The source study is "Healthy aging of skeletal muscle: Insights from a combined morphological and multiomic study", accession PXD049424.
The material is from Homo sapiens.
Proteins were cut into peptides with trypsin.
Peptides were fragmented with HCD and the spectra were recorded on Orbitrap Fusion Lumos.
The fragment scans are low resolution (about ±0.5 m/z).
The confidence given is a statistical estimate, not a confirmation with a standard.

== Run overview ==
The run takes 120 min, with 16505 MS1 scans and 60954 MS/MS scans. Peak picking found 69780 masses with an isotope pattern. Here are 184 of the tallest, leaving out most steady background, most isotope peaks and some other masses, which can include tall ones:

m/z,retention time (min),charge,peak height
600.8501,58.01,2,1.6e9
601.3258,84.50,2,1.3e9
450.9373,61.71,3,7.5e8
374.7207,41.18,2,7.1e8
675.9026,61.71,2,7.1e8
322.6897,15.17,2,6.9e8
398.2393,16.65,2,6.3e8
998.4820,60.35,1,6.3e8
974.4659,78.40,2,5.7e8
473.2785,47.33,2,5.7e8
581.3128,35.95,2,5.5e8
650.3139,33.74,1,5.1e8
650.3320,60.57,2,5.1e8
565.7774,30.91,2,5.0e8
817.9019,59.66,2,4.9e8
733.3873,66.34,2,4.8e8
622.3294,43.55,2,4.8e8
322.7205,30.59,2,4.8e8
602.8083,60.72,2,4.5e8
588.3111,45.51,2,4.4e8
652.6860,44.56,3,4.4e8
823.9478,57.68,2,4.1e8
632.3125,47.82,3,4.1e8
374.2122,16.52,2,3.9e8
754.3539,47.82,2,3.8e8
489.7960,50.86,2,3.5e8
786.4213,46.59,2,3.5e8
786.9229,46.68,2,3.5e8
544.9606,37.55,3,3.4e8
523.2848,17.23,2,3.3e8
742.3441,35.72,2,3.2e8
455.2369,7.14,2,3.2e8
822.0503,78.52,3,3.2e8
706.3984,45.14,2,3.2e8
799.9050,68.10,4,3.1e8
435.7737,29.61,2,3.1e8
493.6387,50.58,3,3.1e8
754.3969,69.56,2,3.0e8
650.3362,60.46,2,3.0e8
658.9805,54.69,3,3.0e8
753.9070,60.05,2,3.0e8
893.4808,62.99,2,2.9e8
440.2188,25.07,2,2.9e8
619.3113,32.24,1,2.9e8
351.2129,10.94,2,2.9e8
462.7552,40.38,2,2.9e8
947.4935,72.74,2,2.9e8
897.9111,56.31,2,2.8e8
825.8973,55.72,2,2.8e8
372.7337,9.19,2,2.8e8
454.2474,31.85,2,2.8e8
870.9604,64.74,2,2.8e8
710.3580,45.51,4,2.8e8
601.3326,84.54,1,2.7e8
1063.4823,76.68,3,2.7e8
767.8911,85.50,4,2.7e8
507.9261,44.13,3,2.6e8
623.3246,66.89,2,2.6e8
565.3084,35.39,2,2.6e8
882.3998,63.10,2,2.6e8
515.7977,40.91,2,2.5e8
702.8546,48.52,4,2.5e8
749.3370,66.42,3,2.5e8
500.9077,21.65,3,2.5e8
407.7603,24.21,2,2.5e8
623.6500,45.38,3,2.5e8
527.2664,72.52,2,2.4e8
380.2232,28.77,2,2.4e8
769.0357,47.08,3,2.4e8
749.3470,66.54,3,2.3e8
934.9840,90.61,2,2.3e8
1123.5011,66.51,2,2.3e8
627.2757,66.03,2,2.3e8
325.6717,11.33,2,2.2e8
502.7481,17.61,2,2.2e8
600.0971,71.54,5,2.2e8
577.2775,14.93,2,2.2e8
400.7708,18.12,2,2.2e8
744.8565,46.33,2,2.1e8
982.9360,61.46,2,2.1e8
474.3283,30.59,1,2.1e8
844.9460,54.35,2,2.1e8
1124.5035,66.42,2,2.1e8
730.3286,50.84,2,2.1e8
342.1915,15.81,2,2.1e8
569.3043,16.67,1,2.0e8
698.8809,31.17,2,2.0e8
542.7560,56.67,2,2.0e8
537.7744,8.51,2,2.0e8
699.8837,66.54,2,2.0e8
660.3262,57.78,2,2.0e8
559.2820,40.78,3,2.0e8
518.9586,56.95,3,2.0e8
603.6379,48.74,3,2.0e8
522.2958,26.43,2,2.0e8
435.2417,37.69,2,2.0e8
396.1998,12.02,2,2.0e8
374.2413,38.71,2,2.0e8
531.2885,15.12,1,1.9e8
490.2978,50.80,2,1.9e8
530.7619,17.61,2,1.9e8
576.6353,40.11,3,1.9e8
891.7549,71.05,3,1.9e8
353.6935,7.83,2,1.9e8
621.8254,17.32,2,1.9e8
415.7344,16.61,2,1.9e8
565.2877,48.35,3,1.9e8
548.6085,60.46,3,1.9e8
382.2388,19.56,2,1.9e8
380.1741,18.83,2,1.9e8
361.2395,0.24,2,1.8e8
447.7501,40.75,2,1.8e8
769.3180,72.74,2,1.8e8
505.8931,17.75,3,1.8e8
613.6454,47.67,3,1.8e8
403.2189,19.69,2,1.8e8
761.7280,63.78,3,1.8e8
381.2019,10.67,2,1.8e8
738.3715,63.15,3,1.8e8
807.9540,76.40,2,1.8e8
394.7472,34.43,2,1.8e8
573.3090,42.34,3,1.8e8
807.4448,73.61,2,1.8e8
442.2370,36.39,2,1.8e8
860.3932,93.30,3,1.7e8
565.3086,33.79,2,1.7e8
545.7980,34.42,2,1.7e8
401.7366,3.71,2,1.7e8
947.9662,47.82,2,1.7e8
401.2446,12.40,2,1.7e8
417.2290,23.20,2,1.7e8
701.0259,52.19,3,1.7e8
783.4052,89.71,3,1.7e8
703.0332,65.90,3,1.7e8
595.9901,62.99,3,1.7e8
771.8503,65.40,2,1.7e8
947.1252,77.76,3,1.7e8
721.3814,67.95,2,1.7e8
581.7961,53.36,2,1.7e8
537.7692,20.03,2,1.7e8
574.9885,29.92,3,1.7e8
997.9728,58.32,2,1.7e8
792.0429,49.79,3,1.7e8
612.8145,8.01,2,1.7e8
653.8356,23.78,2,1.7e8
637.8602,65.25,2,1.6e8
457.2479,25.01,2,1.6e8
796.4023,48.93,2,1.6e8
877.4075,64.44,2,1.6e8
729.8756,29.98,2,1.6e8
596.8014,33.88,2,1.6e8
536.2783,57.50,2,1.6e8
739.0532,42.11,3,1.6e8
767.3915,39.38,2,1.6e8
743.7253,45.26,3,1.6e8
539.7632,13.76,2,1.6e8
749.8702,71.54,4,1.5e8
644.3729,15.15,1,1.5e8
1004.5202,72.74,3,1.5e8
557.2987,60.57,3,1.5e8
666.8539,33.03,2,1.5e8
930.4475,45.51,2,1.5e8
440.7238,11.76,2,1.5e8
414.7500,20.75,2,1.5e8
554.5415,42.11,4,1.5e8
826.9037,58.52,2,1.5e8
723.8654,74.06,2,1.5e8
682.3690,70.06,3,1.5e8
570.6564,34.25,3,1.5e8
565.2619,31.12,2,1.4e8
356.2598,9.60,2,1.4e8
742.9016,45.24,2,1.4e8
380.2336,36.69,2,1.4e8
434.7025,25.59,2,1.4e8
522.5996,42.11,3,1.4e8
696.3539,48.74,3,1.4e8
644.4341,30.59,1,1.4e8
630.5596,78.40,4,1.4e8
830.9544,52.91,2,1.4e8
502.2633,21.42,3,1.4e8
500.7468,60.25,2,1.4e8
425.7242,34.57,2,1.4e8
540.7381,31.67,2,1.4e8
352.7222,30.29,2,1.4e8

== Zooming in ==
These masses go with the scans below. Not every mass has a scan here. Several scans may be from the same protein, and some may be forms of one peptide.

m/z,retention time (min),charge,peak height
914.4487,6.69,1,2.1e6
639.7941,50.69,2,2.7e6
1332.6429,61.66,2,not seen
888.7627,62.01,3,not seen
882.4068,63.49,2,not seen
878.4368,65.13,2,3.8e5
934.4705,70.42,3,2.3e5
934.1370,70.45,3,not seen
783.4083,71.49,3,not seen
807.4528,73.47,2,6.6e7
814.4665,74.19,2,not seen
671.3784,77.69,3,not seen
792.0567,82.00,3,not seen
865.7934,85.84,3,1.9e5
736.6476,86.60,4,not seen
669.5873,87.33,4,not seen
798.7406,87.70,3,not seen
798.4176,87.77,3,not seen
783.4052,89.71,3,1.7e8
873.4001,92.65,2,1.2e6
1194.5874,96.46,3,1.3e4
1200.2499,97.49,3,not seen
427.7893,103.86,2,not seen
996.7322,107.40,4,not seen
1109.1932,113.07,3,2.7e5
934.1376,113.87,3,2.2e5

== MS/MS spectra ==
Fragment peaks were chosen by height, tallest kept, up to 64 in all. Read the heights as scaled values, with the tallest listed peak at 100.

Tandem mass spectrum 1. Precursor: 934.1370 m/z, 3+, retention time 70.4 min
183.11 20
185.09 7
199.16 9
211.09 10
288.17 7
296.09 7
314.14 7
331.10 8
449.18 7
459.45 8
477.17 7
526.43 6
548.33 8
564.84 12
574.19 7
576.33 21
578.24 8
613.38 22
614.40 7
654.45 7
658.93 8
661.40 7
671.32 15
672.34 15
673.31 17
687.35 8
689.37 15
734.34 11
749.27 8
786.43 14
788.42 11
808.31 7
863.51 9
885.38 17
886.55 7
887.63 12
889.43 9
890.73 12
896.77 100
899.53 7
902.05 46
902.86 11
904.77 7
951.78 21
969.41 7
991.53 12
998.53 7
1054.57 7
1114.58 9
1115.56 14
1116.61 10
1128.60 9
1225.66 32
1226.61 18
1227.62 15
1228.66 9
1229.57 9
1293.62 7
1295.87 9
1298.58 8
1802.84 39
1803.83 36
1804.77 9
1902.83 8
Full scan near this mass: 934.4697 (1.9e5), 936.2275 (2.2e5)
Match: LPPSEYVIVPSTYEPHQEGEFILR
How sure: 0.90
Lower-ranked matches: -
Protein: Calpain-3 (CAPN3, P20807)
Peak annotations:
* 183.11 = a2
* 211.09 = b2
* 288.17 = y2
* 548.33 = y4
* 564.84 = y9^2+
* 613.38 = y10^2+
* 687.35 = b6
* 734.34 = y6
* 786.43 = b7
* 788.42 = b14^2+
* 863.51 = y7
* 896.77 = y23^3+
* 899.53 = b8
* 902.05 = y15^2+
* 951.78 = y16^2+
* 969.41 = b17^2+
* 991.53 = y8
* 998.53 = b9
* 1128.60 = y9
* 1225.66 = y10
* 1226.61 = y10 isotope
* 1295.87 = y22^2+
* 1802.84 = y15
* 1803.83 = y15 isotope

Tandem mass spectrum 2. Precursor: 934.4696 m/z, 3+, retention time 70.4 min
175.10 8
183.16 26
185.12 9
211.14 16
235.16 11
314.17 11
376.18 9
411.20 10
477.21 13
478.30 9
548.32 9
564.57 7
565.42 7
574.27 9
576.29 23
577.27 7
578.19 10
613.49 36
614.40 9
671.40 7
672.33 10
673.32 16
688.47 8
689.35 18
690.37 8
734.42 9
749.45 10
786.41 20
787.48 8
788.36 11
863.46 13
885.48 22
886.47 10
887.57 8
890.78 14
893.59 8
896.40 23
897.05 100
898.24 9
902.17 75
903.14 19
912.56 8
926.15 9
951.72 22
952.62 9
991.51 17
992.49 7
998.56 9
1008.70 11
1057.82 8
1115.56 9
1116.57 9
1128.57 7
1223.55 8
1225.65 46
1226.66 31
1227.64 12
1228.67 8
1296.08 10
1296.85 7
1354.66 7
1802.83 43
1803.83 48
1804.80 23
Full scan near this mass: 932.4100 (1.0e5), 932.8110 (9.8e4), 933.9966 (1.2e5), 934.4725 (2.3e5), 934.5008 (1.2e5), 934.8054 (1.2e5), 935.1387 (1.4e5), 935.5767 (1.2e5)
Match: LPPSEYVIVPSTYEPHQEGEFILR isolated at M+1
How sure: 0.35
Lower-ranked matches: none of these, probability 0.65
Protein: Calpain-3 (CAPN3, P20807), if the peptide is right
Peak annotations:
* 175.10 = y1
* 183.16 = a2
* 211.14 = b2
* 548.32 = y4
* 613.49 = y10^2+
* 672.33 = y17^3+
* 734.42 = y6
* 786.41 = b7
* 787.48 = b7 isotope
* 788.36 = b14^2+
* 863.46 = y7
* 896.40 = b16-H2O^2+ or y23^3+
* 902.17 = y15^2+
* 951.72 = y16^2+
* 991.51 = y8
* 992.49 = y8 isotope
* 998.56 = b9
* 1057.82 = y18^2+
* 1128.57 = y9
* 1225.65 = y10
* 1226.66 = y10 isotope
* 1296.08 = y22^2+
* 1354.66 = y11
* 1802.83 = y15
* 1803.83 = y15 isotope

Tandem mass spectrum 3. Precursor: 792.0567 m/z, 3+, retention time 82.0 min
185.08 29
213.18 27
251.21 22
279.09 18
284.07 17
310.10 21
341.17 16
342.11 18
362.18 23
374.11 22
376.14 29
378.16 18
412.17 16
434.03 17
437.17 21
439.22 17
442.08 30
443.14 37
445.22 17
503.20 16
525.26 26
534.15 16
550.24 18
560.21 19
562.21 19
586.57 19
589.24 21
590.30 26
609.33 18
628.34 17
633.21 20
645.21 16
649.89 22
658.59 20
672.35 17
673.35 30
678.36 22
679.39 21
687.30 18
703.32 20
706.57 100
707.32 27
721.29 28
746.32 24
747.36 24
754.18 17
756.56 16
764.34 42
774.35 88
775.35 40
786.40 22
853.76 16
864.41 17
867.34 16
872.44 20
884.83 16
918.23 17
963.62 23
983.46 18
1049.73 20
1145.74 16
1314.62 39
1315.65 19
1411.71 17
Match: VLYVDPEFPPDETSLFYSQK
How sure: 0.99
Lower-ranked matches: -
Protein: Calpain-3 (CAPN3, P20807)
Peak annotations:
* 185.08 = a2
* 213.18 = b2
* 362.18 = y3
* 376.14 = b3
* 525.26 = y4
* 590.30 = b5
* 609.33 = y10^2+
* 672.35 = y5
* 687.30 = b6
* 706.57 = y12^2+
* 872.44 = y7
* 963.62 = b8
* 1314.62 = y11
* 1315.65 = y11 isotope
* 1411.71 = y12

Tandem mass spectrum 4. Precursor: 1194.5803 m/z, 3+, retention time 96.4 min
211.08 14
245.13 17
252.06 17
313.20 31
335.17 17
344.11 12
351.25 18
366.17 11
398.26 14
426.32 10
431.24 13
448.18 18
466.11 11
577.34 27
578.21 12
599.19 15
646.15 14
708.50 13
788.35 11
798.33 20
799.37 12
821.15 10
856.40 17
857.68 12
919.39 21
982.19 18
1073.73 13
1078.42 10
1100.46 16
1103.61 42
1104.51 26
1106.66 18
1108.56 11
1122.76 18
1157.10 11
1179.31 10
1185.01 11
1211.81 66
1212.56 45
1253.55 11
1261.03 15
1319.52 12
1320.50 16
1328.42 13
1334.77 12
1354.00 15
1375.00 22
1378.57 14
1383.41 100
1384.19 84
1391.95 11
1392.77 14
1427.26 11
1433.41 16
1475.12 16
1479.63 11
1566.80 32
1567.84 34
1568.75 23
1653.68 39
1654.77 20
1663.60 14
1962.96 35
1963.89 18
Match: unknown

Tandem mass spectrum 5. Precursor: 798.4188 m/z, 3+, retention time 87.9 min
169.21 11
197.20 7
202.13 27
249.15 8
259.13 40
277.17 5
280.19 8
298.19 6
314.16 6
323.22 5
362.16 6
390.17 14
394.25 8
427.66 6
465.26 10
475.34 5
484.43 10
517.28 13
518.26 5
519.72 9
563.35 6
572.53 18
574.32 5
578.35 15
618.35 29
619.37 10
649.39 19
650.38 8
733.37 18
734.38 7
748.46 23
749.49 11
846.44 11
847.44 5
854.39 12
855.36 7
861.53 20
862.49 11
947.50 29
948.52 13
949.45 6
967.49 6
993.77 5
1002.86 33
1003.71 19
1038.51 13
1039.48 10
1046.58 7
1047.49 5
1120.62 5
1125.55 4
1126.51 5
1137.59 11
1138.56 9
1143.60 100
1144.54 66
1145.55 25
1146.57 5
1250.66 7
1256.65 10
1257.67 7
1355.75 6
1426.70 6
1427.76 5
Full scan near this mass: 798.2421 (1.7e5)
Match: NSGMPPGAAAIAVLPVTLDTPMNR
How sure: 0.99
Lower-ranked matches: -
Protein: Dihydropteridine reductase (QDPR, P09417)
Peak annotations:
* 202.13 = b2
* 259.13 = b3
* 362.16 = a4
* 390.17 = b4
* 484.43 = b11^2+
* 517.28 = y4
* 518.26 = y4 isotope
* 519.72 = b12^2+
* 572.53 = y10^2+
* 618.35 = y5
* 619.37 = y5 isotope
* 733.37 = y6
* 734.38 = y6 isotope
* 846.44 = y7
* 847.44 = y7 isotope
* 854.39 = b10
* 855.36 = b10 isotope
* 947.50 = y8
* 948.52 = y8 isotope
* 967.49 = b11
* 1002.86 = y20^2+
* 1038.51 = b12
* 1039.48 = b12 isotope
* 1046.58 = y9
* 1047.49 = y9 isotope
* 1120.62 = b13-NH3
* 1125.55 = y10-H2O
* 1126.51 = y10-NH3
* 1137.59 = b13
* 1138.56 = b13 isotope
* 1143.60 = y10
* 1144.54 = y10 isotope
* 1250.66 = b14
* 1256.65 = y11
* 1257.67 = y11 isotope
* 1355.75 = y12
* 1426.70 = y13
* 1427.76 = y13 isotope

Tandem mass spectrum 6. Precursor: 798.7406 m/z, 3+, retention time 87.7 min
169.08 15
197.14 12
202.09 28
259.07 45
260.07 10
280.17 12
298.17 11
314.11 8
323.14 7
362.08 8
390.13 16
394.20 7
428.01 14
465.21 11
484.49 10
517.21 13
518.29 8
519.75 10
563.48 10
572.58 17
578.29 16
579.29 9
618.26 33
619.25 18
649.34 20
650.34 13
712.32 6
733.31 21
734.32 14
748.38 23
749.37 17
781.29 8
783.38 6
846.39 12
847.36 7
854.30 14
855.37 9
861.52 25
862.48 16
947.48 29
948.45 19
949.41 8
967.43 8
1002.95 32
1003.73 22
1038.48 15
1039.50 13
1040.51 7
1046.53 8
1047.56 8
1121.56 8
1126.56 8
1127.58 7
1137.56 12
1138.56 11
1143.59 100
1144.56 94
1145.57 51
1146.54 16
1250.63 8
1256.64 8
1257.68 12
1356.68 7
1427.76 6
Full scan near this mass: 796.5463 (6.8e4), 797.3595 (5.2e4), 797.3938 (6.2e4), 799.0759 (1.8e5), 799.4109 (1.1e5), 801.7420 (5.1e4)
Against scan 5, this peptide measures about 0.97 Da heavier. The peaks in common include scan 5's b4, b10, b11, b12, b12^2+, b13, b14 and y20^2+.
Match: NSGMPPGAAAIAVLPVTLDTPMN(deam)R
How sure: 0.80
Lower-ranked matches: none of these, probability 0.20
Protein: Dihydropteridine reductase (QDPR, P09417), if the peptide is right
Peak annotations:
* 202.09 = b2
* 259.07 = b3
* 362.08 = a4
* 390.13 = b4
* 519.75 = b12^2+
* 619.25 = y5
* 712.32 = b8
* 734.32 = y6
* 783.38 = b9
* 854.30 = b10
* 855.37 = b10 isotope
* 948.45 = y8
* 967.43 = b11
* 1002.95 = y20^2+
* 1038.48 = b12
* 1126.56 = y10-H2O
* 1137.56 = b13
* 1144.56 = y10
* 1145.57 = y10 isotope
* 1250.63 = b14
* 1257.68 = y11
* 1356.68 = y12
* 1427.76 = y13

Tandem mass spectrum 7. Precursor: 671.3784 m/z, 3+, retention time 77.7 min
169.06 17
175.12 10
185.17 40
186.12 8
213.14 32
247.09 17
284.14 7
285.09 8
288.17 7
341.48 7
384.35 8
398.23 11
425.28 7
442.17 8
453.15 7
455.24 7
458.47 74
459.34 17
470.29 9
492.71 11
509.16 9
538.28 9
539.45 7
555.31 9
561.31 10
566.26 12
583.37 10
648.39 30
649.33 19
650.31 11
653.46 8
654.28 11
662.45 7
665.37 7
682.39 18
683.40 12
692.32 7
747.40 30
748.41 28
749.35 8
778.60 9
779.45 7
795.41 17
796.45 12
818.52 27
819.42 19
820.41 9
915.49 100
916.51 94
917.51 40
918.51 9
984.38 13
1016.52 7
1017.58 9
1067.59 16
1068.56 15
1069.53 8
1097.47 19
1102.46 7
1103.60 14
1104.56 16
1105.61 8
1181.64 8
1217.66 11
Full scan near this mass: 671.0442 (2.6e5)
Match: LVIGQN(deam)GILSTPAVSC(cam)IIR
How sure: 0.80
Lower-ranked matches: LVIGQ(deam)NGILSTPAVSC(cam)IIR, probability 0.10
These differ only in where the modification sits.
Protein: Phosphoglucomutase-1 (PGM1, P36871)
Peak annotations (first sequence):
* 175.12 = y1
* 185.17 = a2
* 213.14 = b2
* 288.17 = y2
* 384.35 = y3-NH3
* 455.24 = b9^2+
* 458.47 = y8^2+
* 509.16 = y9^2+
* 561.31 = y4
* 648.39 = y5
* 747.40 = y6
* 818.52 = y7
* 915.49 = y8
* 1016.52 = y9
* 1103.60 = y10

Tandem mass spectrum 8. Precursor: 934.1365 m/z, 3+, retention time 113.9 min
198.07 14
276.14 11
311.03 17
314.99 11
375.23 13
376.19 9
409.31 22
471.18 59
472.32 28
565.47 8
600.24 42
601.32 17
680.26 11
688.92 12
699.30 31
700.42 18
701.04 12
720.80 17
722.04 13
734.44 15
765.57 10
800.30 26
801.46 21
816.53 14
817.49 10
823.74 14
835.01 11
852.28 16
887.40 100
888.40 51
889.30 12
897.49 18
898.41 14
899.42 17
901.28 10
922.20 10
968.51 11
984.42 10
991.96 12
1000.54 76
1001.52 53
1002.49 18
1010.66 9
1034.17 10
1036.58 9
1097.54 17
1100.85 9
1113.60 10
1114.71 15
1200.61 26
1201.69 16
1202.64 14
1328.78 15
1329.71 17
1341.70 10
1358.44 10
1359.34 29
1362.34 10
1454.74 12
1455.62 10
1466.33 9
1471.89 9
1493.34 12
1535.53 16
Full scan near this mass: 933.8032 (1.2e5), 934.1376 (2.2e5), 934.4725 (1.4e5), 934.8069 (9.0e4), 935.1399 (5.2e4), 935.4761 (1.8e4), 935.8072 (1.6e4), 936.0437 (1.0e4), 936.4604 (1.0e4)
Match: VFQSSANYAENFIQSIISTVEPAQR isolated at M+1
How sure: 0.70
Lower-ranked matches: VFQSSANYAENFIQ(deam)SIISTVEPAQR, probability 0.05; none of these, probability 0.25
Deamidation and a 13C precursor both add about 1 Da.
Protein: Phosphoglucomutase-1 (PGM1, P36871), if the peptide is right
Peak annotations (first sequence):
* 375.23 = b3
* 471.18 = y4
* 600.24 = y5
* 601.32 = y5 isotope
* 680.26 = b12^2+
* 699.30 = y6
* 700.42 = y6 isotope
* 734.44 = b7
* 800.30 = y7 or b14^2+
* 835.01 = b15-H2O^2+
* 852.28 = y15^2+
* 887.40 = y8
* 888.40 = y8 isotope
* 897.49 = b8
* 968.51 = b9
* 1000.54 = y9
* 1001.52 = y9 isotope
* 1097.54 = b10
* 1113.60 = y10
* 1200.61 = y11
* 1201.69 = y11 isotope
* 1328.78 = y12
* 1358.44 = b12

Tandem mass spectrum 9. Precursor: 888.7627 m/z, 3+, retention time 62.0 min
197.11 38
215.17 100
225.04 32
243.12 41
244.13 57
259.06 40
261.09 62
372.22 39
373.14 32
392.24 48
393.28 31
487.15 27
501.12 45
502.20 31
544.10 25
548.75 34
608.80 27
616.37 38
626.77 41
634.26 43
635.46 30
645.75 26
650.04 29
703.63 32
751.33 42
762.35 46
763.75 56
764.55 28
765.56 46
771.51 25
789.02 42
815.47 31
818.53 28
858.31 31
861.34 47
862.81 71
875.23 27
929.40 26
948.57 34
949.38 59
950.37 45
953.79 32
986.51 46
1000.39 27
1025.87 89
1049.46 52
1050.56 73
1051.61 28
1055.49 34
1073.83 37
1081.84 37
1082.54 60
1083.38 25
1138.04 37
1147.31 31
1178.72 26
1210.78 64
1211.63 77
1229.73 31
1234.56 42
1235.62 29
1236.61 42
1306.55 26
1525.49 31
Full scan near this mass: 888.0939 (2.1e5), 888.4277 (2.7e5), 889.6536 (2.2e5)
Match: ELEEISERLEEASGATSAQIEMNK
How sure: 0.90
Lower-ranked matches: -
Protein: Myosin-13 (MYH13, Q9UKX3)
Peak annotations:
* 215.17 = a2
* 243.12 = b2
* 261.09 = y2
* 372.22 = b3
* 392.24 = y3
* 501.12 = b4
* 634.26 = y5
* 645.75 = y13-NH3^2+ or y13-H2O^2+
* 762.35 = y6
* 986.51 = b8
* 1025.87 = y19^2+
* 1082.54 = y20^2+
* 1147.31 = y21^2+
* 1211.63 = y22^2+
* 1236.61 = y12

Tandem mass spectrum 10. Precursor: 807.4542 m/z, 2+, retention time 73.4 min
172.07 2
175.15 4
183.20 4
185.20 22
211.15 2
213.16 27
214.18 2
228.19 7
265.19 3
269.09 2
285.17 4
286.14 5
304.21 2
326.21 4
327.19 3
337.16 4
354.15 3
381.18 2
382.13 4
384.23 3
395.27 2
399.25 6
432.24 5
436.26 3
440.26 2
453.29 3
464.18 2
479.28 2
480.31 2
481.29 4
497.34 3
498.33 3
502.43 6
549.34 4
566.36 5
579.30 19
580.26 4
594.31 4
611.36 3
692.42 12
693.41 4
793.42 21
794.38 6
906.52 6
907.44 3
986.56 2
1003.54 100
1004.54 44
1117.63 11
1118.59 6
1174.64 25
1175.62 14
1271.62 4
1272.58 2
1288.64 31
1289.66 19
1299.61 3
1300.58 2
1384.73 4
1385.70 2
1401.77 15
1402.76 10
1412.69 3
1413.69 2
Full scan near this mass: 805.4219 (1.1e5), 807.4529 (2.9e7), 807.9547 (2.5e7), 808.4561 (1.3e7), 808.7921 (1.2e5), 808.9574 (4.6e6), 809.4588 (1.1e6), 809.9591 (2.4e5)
Match: LVINGNPITIFQER
How sure: 0.99
Lower-ranked matches: -
Protein: Glyceraldehyde-3-phosphate dehydrogenase (GAPDH, P04406)
Peak annotations:
* 175.15 = y1
* 185.20 = a2
* 213.16 = b2
* 286.14 = y2-H2O
* 304.21 = y2
* 326.21 = b3
* 432.24 = y3
* 440.26 = b4
* 479.28 = b5-H2O
* 480.31 = b5-NH3
* 497.34 = b5
* 502.43 = y8^2+
* 579.30 = y4
* 580.26 = y4 isotope
* 594.31 = b6-NH3
* 611.36 = b6
* 692.42 = y5
* 693.41 = y5 isotope
* 793.42 = y6
* 794.38 = y6 isotope
* 906.52 = y7
* 907.44 = y7 isotope
* 986.56 = y8-NH3
* 1003.54 = y8
* 1004.54 = y8 isotope
* 1117.63 = y9
* 1118.59 = y9 isotope
* 1174.64 = y10
* 1175.62 = y10 isotope
* 1271.62 = y11-NH3
* 1272.58 = y11-NH3 isotope
* 1288.64 = y11
* 1289.66 = y11 isotope
* 1384.73 = y12-NH3
* 1385.70 = y12-NH3 isotope
* 1401.77 = y12
* 1402.76 = y12 isotope

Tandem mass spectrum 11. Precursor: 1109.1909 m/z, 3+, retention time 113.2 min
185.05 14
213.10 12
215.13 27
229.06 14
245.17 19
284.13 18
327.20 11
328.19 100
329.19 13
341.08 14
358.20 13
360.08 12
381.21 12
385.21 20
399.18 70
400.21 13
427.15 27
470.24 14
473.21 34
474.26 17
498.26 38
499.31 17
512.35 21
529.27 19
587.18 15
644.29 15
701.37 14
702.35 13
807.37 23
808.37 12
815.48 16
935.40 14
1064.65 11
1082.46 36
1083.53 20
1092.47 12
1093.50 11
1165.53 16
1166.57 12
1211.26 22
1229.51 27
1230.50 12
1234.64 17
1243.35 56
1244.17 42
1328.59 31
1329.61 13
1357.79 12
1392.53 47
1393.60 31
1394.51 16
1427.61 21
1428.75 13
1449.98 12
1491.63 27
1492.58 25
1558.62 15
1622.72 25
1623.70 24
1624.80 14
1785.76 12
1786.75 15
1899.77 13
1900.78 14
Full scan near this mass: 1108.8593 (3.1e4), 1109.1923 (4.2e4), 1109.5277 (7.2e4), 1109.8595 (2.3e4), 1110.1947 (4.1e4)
Match: VDIVAINDPFIDLNYMVYM(ox)FQYDSTHGK isolated at M+1
How sure: 0.85
Lower-ranked matches: none of these, probability 0.15
Protein: Glyceraldehyde-3-phosphate dehydrogenase (GAPDH, P04406)
Peak annotations:
* 215.13 = b2
* 328.19 = b3
* 341.08 = y3
* 427.15 = b4
* 470.24 = a5
* 498.26 = b5
* 499.31 = b5 isotope
* 529.27 = y5
* 644.29 = y6
* 807.37 = y7
* 808.37 = y7 isotope
* 935.40 = y8
* 1064.65 = y17^2+
* 1082.46 = y9
* 1083.53 = y9 isotope
* 1229.51 = y10
* 1230.50 = y10 isotope
* 1243.35 = y20^2+
* 1357.79 = y22^2+
* 1392.53 = y11
* 1393.60 = y11 isotope
* 1449.98 = y24^2+
* 1491.63 = y12
* 1492.58 = y12 isotope
* 1622.72 = y13
* 1623.70 = y13 isotope
* 1785.76 = y14
* 1786.75 = y14 isotope
* 1899.77 = y15
* 1900.78 = y15 isotope

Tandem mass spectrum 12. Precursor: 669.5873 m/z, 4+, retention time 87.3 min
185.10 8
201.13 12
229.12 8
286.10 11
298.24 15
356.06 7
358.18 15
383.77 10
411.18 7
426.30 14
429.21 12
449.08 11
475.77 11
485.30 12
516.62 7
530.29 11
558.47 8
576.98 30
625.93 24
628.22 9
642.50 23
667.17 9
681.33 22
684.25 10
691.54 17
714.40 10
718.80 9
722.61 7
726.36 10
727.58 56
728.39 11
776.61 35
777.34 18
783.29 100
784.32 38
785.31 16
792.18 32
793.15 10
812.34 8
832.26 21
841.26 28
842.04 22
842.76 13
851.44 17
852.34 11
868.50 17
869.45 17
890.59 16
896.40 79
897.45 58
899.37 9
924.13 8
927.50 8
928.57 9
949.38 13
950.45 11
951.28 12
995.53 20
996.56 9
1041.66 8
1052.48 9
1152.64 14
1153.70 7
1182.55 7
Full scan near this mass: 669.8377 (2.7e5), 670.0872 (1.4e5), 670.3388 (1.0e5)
Match: unidentified

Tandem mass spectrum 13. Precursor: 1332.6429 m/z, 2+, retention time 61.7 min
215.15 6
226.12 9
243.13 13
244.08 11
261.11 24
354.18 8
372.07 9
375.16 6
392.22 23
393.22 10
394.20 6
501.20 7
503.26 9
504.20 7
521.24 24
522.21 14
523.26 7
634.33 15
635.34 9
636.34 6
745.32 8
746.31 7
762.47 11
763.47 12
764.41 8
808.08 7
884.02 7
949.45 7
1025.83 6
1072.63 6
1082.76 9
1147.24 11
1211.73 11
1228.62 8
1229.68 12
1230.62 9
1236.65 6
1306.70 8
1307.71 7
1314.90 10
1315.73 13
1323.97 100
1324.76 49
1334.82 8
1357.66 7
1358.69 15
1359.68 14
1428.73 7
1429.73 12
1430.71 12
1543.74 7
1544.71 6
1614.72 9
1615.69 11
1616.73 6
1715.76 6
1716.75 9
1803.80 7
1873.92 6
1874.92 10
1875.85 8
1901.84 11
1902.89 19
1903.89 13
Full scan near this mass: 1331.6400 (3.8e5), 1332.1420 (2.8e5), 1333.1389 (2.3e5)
Same neutral mass as scan 9, at another charge and at about the same time. Shared peaks include scan 9's y2, y3, y5, y6, y12, y20^2+, y21^2+ and y22^2+.
Match: ELEEISERLEEASGATSAQIEMNK
How sure: 0.99
Lower-ranked matches: -
Protein: Myosin-13 (MYH13, Q9UKX3)
Peak annotations:
* 215.15 = a2
* 226.12 = b2-NH3
* 243.13 = b2
* 261.11 = y2
* 354.18 = b3-H2O
* 372.07 = b3
* 375.16 = y3-NH3
* 392.22 = y3
* 501.20 = b4
* 503.26 = y4-H2O
* 521.24 = y4
* 634.33 = y5
* 745.32 = y6-NH3
* 762.47 = y6
* 1072.63 = b20^2+
* 1082.76 = y20^2+
* 1147.24 = y21^2+
* 1211.73 = y22^2+
* 1228.62 = b10
* 1236.65 = y12
* 1323.97 = precursor-H2O^2+
* 1357.66 = b11
* 1428.73 = b12
* 1803.80 = a17
* 1874.92 = a18
* 1902.89 = b18
* 1903.89 = b18 isotope

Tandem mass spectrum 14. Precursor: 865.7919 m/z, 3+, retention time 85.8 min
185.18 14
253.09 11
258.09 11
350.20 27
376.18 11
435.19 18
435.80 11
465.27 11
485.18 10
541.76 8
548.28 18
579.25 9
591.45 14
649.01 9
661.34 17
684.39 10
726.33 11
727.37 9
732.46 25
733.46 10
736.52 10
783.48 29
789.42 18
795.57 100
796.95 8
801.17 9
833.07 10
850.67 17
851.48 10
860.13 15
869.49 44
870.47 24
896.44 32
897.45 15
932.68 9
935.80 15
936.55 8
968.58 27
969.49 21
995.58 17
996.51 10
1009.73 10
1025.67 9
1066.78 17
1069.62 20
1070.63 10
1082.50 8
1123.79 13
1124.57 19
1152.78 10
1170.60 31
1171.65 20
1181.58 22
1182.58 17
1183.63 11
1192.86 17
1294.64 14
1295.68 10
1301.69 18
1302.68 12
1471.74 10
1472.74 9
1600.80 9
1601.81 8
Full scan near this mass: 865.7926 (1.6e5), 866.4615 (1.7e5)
Match: VIHDNFGIVEGLMTTVHAITATQK
How sure: 0.99
Lower-ranked matches: -
Protein: Glyceraldehyde-3-phosphate dehydrogenase (GAPDH, P04406)
Peak annotations:
* 185.18 = a2
* 350.20 = b3
* 376.18 = y3
* 465.27 = b4
* 548.28 = y5
* 579.25 = b5
* 591.45 = b11^2+
* 661.34 = y6
* 726.33 = b6
* 732.46 = y7
* 733.46 = y7 isotope
* 736.52 = y14^2+
* 783.48 = b7
* 795.57 = y22^3+
* 801.17 = y15^2+
* 833.07 = y23^3+
* 850.67 = y16^2+
* 860.13 = precursor-H2O^3+
* 869.49 = y8
* 870.47 = y8 isotope
* 896.44 = b8
* 897.45 = b8 isotope
* 932.68 = b17^2+
* 935.80 = y18^2+
* 968.58 = y9
* 969.49 = y9 isotope
* 995.58 = b9
* 996.51 = b9 isotope
* 1069.62 = y10
* 1070.63 = y10 isotope
* 1123.79 = y21^2+
* 1124.57 = b10
* 1170.60 = y11
* 1171.65 = y11 isotope
* 1181.58 = b11
* 1182.58 = b11 isotope
* 1294.64 = b12
* 1295.68 = b12 isotope
* 1301.69 = y12
* 1302.68 = y12 isotope
* 1471.74 = y14
* 1472.74 = y14 isotope
* 1600.80 = y15
* 1601.81 = y15 isotope

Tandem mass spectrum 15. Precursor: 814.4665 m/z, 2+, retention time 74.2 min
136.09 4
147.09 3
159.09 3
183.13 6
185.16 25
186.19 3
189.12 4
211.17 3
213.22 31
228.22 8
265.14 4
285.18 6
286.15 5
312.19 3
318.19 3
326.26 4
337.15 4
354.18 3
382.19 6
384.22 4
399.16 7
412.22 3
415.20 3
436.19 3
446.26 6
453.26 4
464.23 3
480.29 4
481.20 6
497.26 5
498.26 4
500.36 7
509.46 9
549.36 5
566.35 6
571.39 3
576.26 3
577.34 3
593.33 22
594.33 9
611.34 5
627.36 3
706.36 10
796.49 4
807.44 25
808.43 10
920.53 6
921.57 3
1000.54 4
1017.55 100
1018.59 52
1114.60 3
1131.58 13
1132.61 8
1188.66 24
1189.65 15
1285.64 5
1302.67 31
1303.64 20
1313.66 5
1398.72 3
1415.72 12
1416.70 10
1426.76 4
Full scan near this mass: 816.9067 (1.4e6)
Against scan 10, the neutral mass is about 14.02 Da heavier. Recurring here: that scan's b2, b3, b5 and b6. Shifted by that mass: scan 10's y1 to 189.12, y2 to 318.19, y3 to 446.26, y5 to 706.36, y6 to 807.44.
Match: LVINGNPITIFQER(me)
How sure: 0.75
Lower-ranked matches: LVINGNPITIFQE(me)R, probability 0.15
These differ only in where the modification sits.
Protein: Glyceraldehyde-3-phosphate dehydrogenase (GAPDH, P04406)
Peak annotations (first sequence):
* 185.16 = a2
* 189.12 = y1
* 213.22 = b2
* 318.19 = y2
* 326.26 = b3
* 412.22 = a4
* 446.26 = y3
* 480.29 = b5-NH3
* 497.26 = b5
* 509.46 = y8^2+
* 566.35 = y9^2+
* 576.26 = y4-NH3
* 593.33 = y4 or b6-H2O
* 611.34 = b6
* 706.36 = y5
* 807.44 = y6
* 808.43 = y6 isotope
* 920.53 = y7
* 921.57 = y7 isotope
* 1000.54 = y8-NH3
* 1017.55 = y8
* 1018.59 = y8 isotope
* 1114.60 = y9-NH3
* 1131.58 = y9
* 1132.61 = y9 isotope
* 1188.66 = y10
* 1189.65 = y10 isotope
* 1285.64 = y11-NH3
* 1302.67 = y11
* 1303.64 = y11 isotope
* 1398.72 = y12-NH3
* 1415.72 = y12
* 1416.70 = y12 isotope

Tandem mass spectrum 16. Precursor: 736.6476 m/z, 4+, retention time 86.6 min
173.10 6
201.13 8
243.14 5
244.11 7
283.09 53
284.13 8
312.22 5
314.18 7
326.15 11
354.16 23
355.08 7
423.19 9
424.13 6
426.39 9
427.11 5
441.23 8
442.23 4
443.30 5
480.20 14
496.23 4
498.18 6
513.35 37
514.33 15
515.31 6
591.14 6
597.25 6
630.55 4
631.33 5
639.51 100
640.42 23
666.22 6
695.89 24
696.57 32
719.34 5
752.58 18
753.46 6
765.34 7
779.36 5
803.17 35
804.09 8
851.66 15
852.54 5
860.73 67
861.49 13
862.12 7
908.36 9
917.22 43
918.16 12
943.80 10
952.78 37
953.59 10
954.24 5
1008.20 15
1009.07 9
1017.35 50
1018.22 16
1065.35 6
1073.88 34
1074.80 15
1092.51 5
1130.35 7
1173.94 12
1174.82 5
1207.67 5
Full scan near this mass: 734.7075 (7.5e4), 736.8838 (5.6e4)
Match: no reliable match

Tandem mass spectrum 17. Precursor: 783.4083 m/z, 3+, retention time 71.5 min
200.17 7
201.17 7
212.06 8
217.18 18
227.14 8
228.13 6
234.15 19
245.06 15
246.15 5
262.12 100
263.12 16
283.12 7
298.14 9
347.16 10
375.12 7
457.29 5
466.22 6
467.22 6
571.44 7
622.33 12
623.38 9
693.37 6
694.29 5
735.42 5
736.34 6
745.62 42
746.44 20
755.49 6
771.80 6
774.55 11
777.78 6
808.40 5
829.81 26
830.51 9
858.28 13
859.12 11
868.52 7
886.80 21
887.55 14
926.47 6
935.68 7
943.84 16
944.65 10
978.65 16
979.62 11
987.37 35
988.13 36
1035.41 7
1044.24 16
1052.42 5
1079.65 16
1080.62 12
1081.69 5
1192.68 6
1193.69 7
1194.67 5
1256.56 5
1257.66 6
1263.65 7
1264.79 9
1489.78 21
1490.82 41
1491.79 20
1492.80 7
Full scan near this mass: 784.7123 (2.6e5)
Match: FNISN(deam)GGPAPEAITDKIFQISK
How sure: 0.90
Lower-ranked matches: -
Protein: Phosphoglucomutase-1 (PGM1, P36871)
Peak annotations:
* 217.18 = y2-NH3
* 234.15 = y2
* 245.06 = b2-NH3
* 262.12 = b2
* 347.16 = y3
* 375.12 = b3
* 457.29 = y4-H2O
* 622.33 = y5
* 735.42 = y6
* 745.62 = y13^2+
* 829.81 = y15^2+
* 858.28 = y16^2+
* 886.80 = y17^2+
* 943.84 = y18^2+
* 978.65 = y8
* 979.62 = y8 isotope
* 987.37 = y19^2+
* 1044.24 = y20^2+
* 1079.65 = y9
* 1080.62 = y9 isotope
* 1192.68 = y10
* 1263.65 = y11
* 1489.78 = y13

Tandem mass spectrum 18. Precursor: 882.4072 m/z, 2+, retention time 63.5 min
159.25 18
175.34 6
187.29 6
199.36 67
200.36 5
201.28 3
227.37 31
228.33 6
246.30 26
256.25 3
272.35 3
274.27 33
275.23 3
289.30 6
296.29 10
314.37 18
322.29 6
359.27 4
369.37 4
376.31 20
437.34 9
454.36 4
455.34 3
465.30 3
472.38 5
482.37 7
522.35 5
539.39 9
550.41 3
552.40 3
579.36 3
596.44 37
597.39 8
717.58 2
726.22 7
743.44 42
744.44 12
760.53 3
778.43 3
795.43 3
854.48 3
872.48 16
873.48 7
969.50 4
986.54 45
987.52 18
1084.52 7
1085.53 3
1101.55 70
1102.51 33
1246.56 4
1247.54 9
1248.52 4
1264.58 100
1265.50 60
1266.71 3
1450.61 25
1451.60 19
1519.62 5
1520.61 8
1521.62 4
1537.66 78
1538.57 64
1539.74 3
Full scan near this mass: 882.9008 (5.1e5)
Match: LISWYDNEFGYSNR
How sure: 0.99
Lower-ranked matches: -
Protein: Glyceraldehyde-3-phosphate dehydrogenase (GAPDH, P04406)
Peak annotations:
* 159.25 = immonium W
* 175.34 = y1
* 199.36 = a2
* 227.37 = b2
* 272.35 = y2-NH3
* 289.30 = y2
* 296.29 = b3-H2O
* 314.37 = b3
* 359.27 = y3-NH3
* 376.31 = y3
* 472.38 = a4
* 482.37 = b4-H2O
* 522.35 = y4-NH3
* 539.39 = y4
* 579.36 = y5-NH3
* 596.44 = y5
* 597.39 = y5 isotope
* 743.44 = y6
* 744.44 = y6 isotope
* 778.43 = b6
* 854.48 = y7-H2O
* 872.48 = y7
* 969.50 = y8-NH3
* 986.54 = y8
* 987.52 = y8 isotope
* 1084.52 = y9-NH3
* 1085.53 = y9-NH3 isotope
* 1101.55 = y9
* 1102.51 = y9 isotope
* 1246.56 = y10-H2O
* 1247.54 = y10-NH3
* 1248.52 = y10-NH3 isotope
* 1264.58 = y10
* 1265.50 = y10 isotope
* 1450.61 = y11
* 1451.60 = y11 isotope
* 1519.62 = y12-H2O
* 1520.61 = y12-NH3
* 1521.62 = y12-NH3 isotope
* 1537.66 = y12
* 1538.57 = y12 isotope

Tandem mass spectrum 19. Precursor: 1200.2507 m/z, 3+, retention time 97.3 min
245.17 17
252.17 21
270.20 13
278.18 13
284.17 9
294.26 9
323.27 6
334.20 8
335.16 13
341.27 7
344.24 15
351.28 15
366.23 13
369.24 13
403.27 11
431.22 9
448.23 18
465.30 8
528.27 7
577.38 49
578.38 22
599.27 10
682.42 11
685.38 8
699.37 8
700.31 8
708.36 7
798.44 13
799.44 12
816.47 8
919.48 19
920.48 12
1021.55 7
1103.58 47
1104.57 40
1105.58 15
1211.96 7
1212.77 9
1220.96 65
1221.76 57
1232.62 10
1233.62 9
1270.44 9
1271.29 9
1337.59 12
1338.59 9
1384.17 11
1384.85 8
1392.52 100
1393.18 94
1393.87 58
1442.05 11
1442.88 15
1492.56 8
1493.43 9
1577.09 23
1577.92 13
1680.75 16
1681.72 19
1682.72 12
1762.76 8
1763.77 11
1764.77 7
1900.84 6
Match: IGYNPATVPFVPISGWHGDNMLEPSPNMPWFK
How sure: 0.90
Lower-ranked matches: -
Protein: Elongation factor 1-alpha 2 (EEF1A2, Q05639)
Peak annotations:
* 294.26 = y2
* 334.20 = b3
* 431.22 = b4-NH3
* 448.23 = b4
* 528.27 = b5-NH3
* 577.38 = y4
* 578.38 = y4 isotope
* 599.27 = b6-NH3
* 685.38 = b13^2+
* 699.37 = b7-H2O
* 708.36 = y5
* 798.44 = b8-H2O
* 816.47 = b8
* 919.48 = y7
* 920.48 = y7 isotope
* 1103.58 = y9
* 1104.57 = y9 isotope
* 1220.96 = y21^2+
* 1232.62 = y10
* 1233.62 = y10 isotope
* 1270.44 = y22^2+
* 1392.52 = y24^2+
* 1442.05 = y25^2+
* 1492.56 = y26^2+
* 1762.76 = y15
* 1763.77 = y15 isotope

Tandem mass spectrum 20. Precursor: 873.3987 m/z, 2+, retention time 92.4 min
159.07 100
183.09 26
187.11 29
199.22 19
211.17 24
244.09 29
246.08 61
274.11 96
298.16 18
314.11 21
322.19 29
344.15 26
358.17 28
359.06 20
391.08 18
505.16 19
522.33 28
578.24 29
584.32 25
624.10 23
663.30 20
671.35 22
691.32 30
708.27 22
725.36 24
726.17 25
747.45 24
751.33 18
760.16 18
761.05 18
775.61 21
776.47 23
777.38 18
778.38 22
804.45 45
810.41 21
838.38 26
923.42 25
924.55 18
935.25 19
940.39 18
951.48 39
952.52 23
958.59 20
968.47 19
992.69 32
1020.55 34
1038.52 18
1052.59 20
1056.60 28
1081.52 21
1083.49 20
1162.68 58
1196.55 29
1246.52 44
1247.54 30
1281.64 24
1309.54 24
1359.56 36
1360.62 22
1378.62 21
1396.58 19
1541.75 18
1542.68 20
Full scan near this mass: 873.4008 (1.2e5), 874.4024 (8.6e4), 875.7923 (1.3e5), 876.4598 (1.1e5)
Relative to scan 18, this peptide measures about 18.02 Da lighter. Shared peaks include that scan's b3 and b6. Shifted by that mass: scan 18's y3 to 358.17, y5 to 578.24, y6 to 725.36, y8 to 968.47, y9 to 1083.49.
Match: LISWYDNEFGYS(-h2o)NR
How sure: 0.85
Lower-ranked matches: none of these, probability 0.15
Protein: Glyceraldehyde-3-phosphate dehydrogenase (GAPDH, P04406)
Peak annotations:
* 159.07 = immonium W
* 199.22 = a2
* 314.11 = b3
* 358.17 = y3
* 578.24 = y5
* 624.10 = y10^2+
* 663.30 = b5
* 725.36 = y6
* 760.16 = b6-H2O or y12^2+
* 778.38 = b6
* 968.47 = y8
* 1083.49 = y9
* 1246.52 = y10
* 1247.54 = y10 isotope

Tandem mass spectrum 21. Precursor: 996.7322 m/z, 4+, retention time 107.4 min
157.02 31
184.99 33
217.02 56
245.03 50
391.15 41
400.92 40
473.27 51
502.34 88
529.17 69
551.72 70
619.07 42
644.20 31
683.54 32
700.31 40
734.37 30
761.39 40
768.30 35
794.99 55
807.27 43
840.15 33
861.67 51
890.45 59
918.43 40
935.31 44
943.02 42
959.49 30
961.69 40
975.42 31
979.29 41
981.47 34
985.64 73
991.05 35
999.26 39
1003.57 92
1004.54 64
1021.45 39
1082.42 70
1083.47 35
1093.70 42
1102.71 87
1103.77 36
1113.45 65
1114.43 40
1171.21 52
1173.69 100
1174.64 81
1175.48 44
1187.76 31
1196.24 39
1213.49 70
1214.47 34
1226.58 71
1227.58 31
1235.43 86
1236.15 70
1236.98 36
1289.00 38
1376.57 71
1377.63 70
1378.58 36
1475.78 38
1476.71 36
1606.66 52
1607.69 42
Match: AAFNSGKVDIVAINDPFIDLNYMVYMFQYDSTHGK
How sure: 0.99
Lower-ranked matches: -
Protein: Glyceraldehyde-3-phosphate dehydrogenase (GAPDH, P04406)
Peak annotations:
* 502.34 = b10^2+
* 529.17 = y5
* 551.72 = b11^2+
* 644.20 = y6
* 807.27 = y7
* 890.45 = b9
* 935.31 = y8
* 961.69 = y24^3+
* 1003.57 = b10
* 1004.54 = b10 isotope
* 1082.42 = y9
* 1083.47 = y9 isotope
* 1102.71 = b11
* 1103.77 = b11 isotope
* 1113.45 = y18^2+
* 1173.69 = b12
* 1174.64 = b12 isotope
* 1213.49 = y10
* 1214.47 = y10 isotope
* 1235.43 = y20^2+
* 1376.57 = y11
* 1377.63 = y11 isotope
* 1475.78 = y12
* 1476.71 = y12 isotope
* 1606.66 = y13
* 1607.69 = y13 isotope

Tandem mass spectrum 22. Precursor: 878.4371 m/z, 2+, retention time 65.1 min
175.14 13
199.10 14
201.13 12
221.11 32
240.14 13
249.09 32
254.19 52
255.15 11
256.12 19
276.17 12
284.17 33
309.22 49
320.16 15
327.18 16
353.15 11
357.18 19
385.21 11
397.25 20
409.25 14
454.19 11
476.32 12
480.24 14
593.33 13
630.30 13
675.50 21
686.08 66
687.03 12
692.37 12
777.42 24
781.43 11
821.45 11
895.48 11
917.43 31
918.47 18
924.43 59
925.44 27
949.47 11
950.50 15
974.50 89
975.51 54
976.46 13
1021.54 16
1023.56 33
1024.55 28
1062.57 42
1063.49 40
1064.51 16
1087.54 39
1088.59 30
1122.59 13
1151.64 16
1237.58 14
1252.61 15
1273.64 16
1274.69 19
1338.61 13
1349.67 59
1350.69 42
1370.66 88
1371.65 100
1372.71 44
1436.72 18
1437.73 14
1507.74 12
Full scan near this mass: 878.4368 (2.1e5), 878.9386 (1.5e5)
Match: VGPMPWLGPQ(deam)TDESIK
How sure: 0.50
Lower-ranked matches: VGPMPWLGPQTDESIK isolated at M+1, probability 0.45
Deamidation and a 13C precursor both add about 1 Da.
Protein: Ferrochelatase, mitochondrial (FECH, P22830)
Peak annotations (first sequence):
* 254.19 = b3
* 357.18 = a4
* 385.21 = b4
* 454.19 = a5
* 476.32 = y4
* 692.37 = y6
* 781.43 = b7
* 821.45 = y7
* 917.43 = b9-H2O
* 975.51 = y9
* 976.46 = y9 isotope
* 1088.59 = y10
* 1252.61 = a12
* 1274.69 = y11
* 1371.65 = y12
* 1372.71 = y12 isotope

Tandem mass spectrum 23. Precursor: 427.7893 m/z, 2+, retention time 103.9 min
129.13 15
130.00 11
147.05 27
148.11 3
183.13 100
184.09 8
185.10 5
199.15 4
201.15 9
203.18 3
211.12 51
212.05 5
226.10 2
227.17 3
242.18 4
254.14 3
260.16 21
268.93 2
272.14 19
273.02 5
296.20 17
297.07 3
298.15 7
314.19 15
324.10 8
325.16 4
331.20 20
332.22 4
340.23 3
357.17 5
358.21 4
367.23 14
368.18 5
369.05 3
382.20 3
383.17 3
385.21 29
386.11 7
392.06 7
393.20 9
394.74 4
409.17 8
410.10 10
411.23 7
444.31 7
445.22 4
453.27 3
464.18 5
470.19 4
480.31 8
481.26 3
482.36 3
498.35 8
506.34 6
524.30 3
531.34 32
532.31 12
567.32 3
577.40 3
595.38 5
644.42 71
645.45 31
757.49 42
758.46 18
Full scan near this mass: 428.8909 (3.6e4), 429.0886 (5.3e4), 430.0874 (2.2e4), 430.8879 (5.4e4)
Match: PLISIALK
How sure: 0.99
Lower-ranked matches: -
Protein: Phosphoglucomutase-1 (PGM1, P36871)
Peak annotations:
* 129.13 = y1-H2O
* 147.05 = y1
* 183.13 = a2
* 211.12 = b2
* 242.18 = y2-H2O
* 260.16 = y2
* 296.20 = a3
* 314.19 = y3-NH3
* 324.10 = b3
* 331.20 = y3
* 393.20 = b4-H2O
* 444.31 = y4
* 506.34 = b5-H2O
* 524.30 = b5
* 531.34 = y5
* 532.31 = y5 isotope
* 567.32 = a6
* 577.40 = b6-H2O
* 595.38 = b6
* 644.42 = y6
* 645.45 = y6 isotope
* 757.49 = y7
* 758.46 = y7 isotope

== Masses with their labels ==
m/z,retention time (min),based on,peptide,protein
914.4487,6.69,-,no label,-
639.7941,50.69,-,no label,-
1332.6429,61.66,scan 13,ELEEISERLEEASGATSAQIEMNK,MYH13
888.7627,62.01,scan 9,ELEEISERLEEASGATSAQIEMNK,MYH13
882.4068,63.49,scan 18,LISWYDNEFGYSNR,GAPDH
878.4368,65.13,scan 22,VGPMPWLGPQ(deam)TDESIK (uncertain),FECH
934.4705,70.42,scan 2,LPPSEYVIVPSTYEPHQEGEFILR isolated at M+1 (only a guess),"CAPN3, if the peptide is right"
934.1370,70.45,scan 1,LPPSEYVIVPSTYEPHQEGEFILR,CAPN3
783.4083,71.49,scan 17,FNISN(deam)GGPAPEAITDKIFQISK,PGM1
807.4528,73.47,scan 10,LVINGNPITIFQER,GAPDH
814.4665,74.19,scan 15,LVINGNPITIFQER(me) (site uncertain),GAPDH
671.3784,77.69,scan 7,LVIGQN(deam)GILSTPAVSC(cam)IIR (site uncertain),PGM1
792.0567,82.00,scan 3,VLYVDPEFPPDETSLFYSQK,CAPN3
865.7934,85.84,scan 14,VIHDNFGIVEGLMTTVHAITATQK,GAPDH
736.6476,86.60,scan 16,no label,-
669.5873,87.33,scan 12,no label,-
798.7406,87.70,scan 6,NSGMPPGAAAIAVLPVTLDTPMN(deam)R (uncertain),"QDPR, if the peptide is right"
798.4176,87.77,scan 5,NSGMPPGAAAIAVLPVTLDTPMNR,QDPR
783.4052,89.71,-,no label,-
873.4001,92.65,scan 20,LISWYDNEFGYS(-h2o)NR,GAPDH
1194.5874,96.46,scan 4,no label,-
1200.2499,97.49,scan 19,IGYNPATVPFVPISGWHGDNMLEPSPNMPWFK,EEF1A2
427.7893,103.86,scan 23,PLISIALK,PGM1
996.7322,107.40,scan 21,AAFNSGKVDIVAINDPFIDLNYMVYMFQYDSTHGK,GAPDH
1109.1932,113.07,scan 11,VDIVAINDPFIDLNYMVYM(ox)FQYDSTHGK isolated at M+1,GAPDH
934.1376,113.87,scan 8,VFQSSANYAENFIQSIISTVEPAQR isolated at M+1 (uncertain),"PGM1, if the peptide is right"

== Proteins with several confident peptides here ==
- Scans 1 and 3: 2 peptides of Calpain-3 (CAPN3, P20807). These scans cover residues 73-92 and 549-572 of its 821 residues. Scan 2 may belong here too.
- Scans 7, 17 and 23: 3 peptides of Phosphoglucomutase-1 (PGM1, P36871). These scans cover residues 86-104, 131-152 and 538-545 of its 562 residues. Scan 8 may belong here too.
- Scans 10, 11, 14, 15, 18, 20 and 21: 5 peptides of Glyceraldehyde-3-phosphate dehydrogenase (GAPDH, P04406). These scans cover residues 21-55, 67-80, 163-186 and 310-323 of its 335 residues.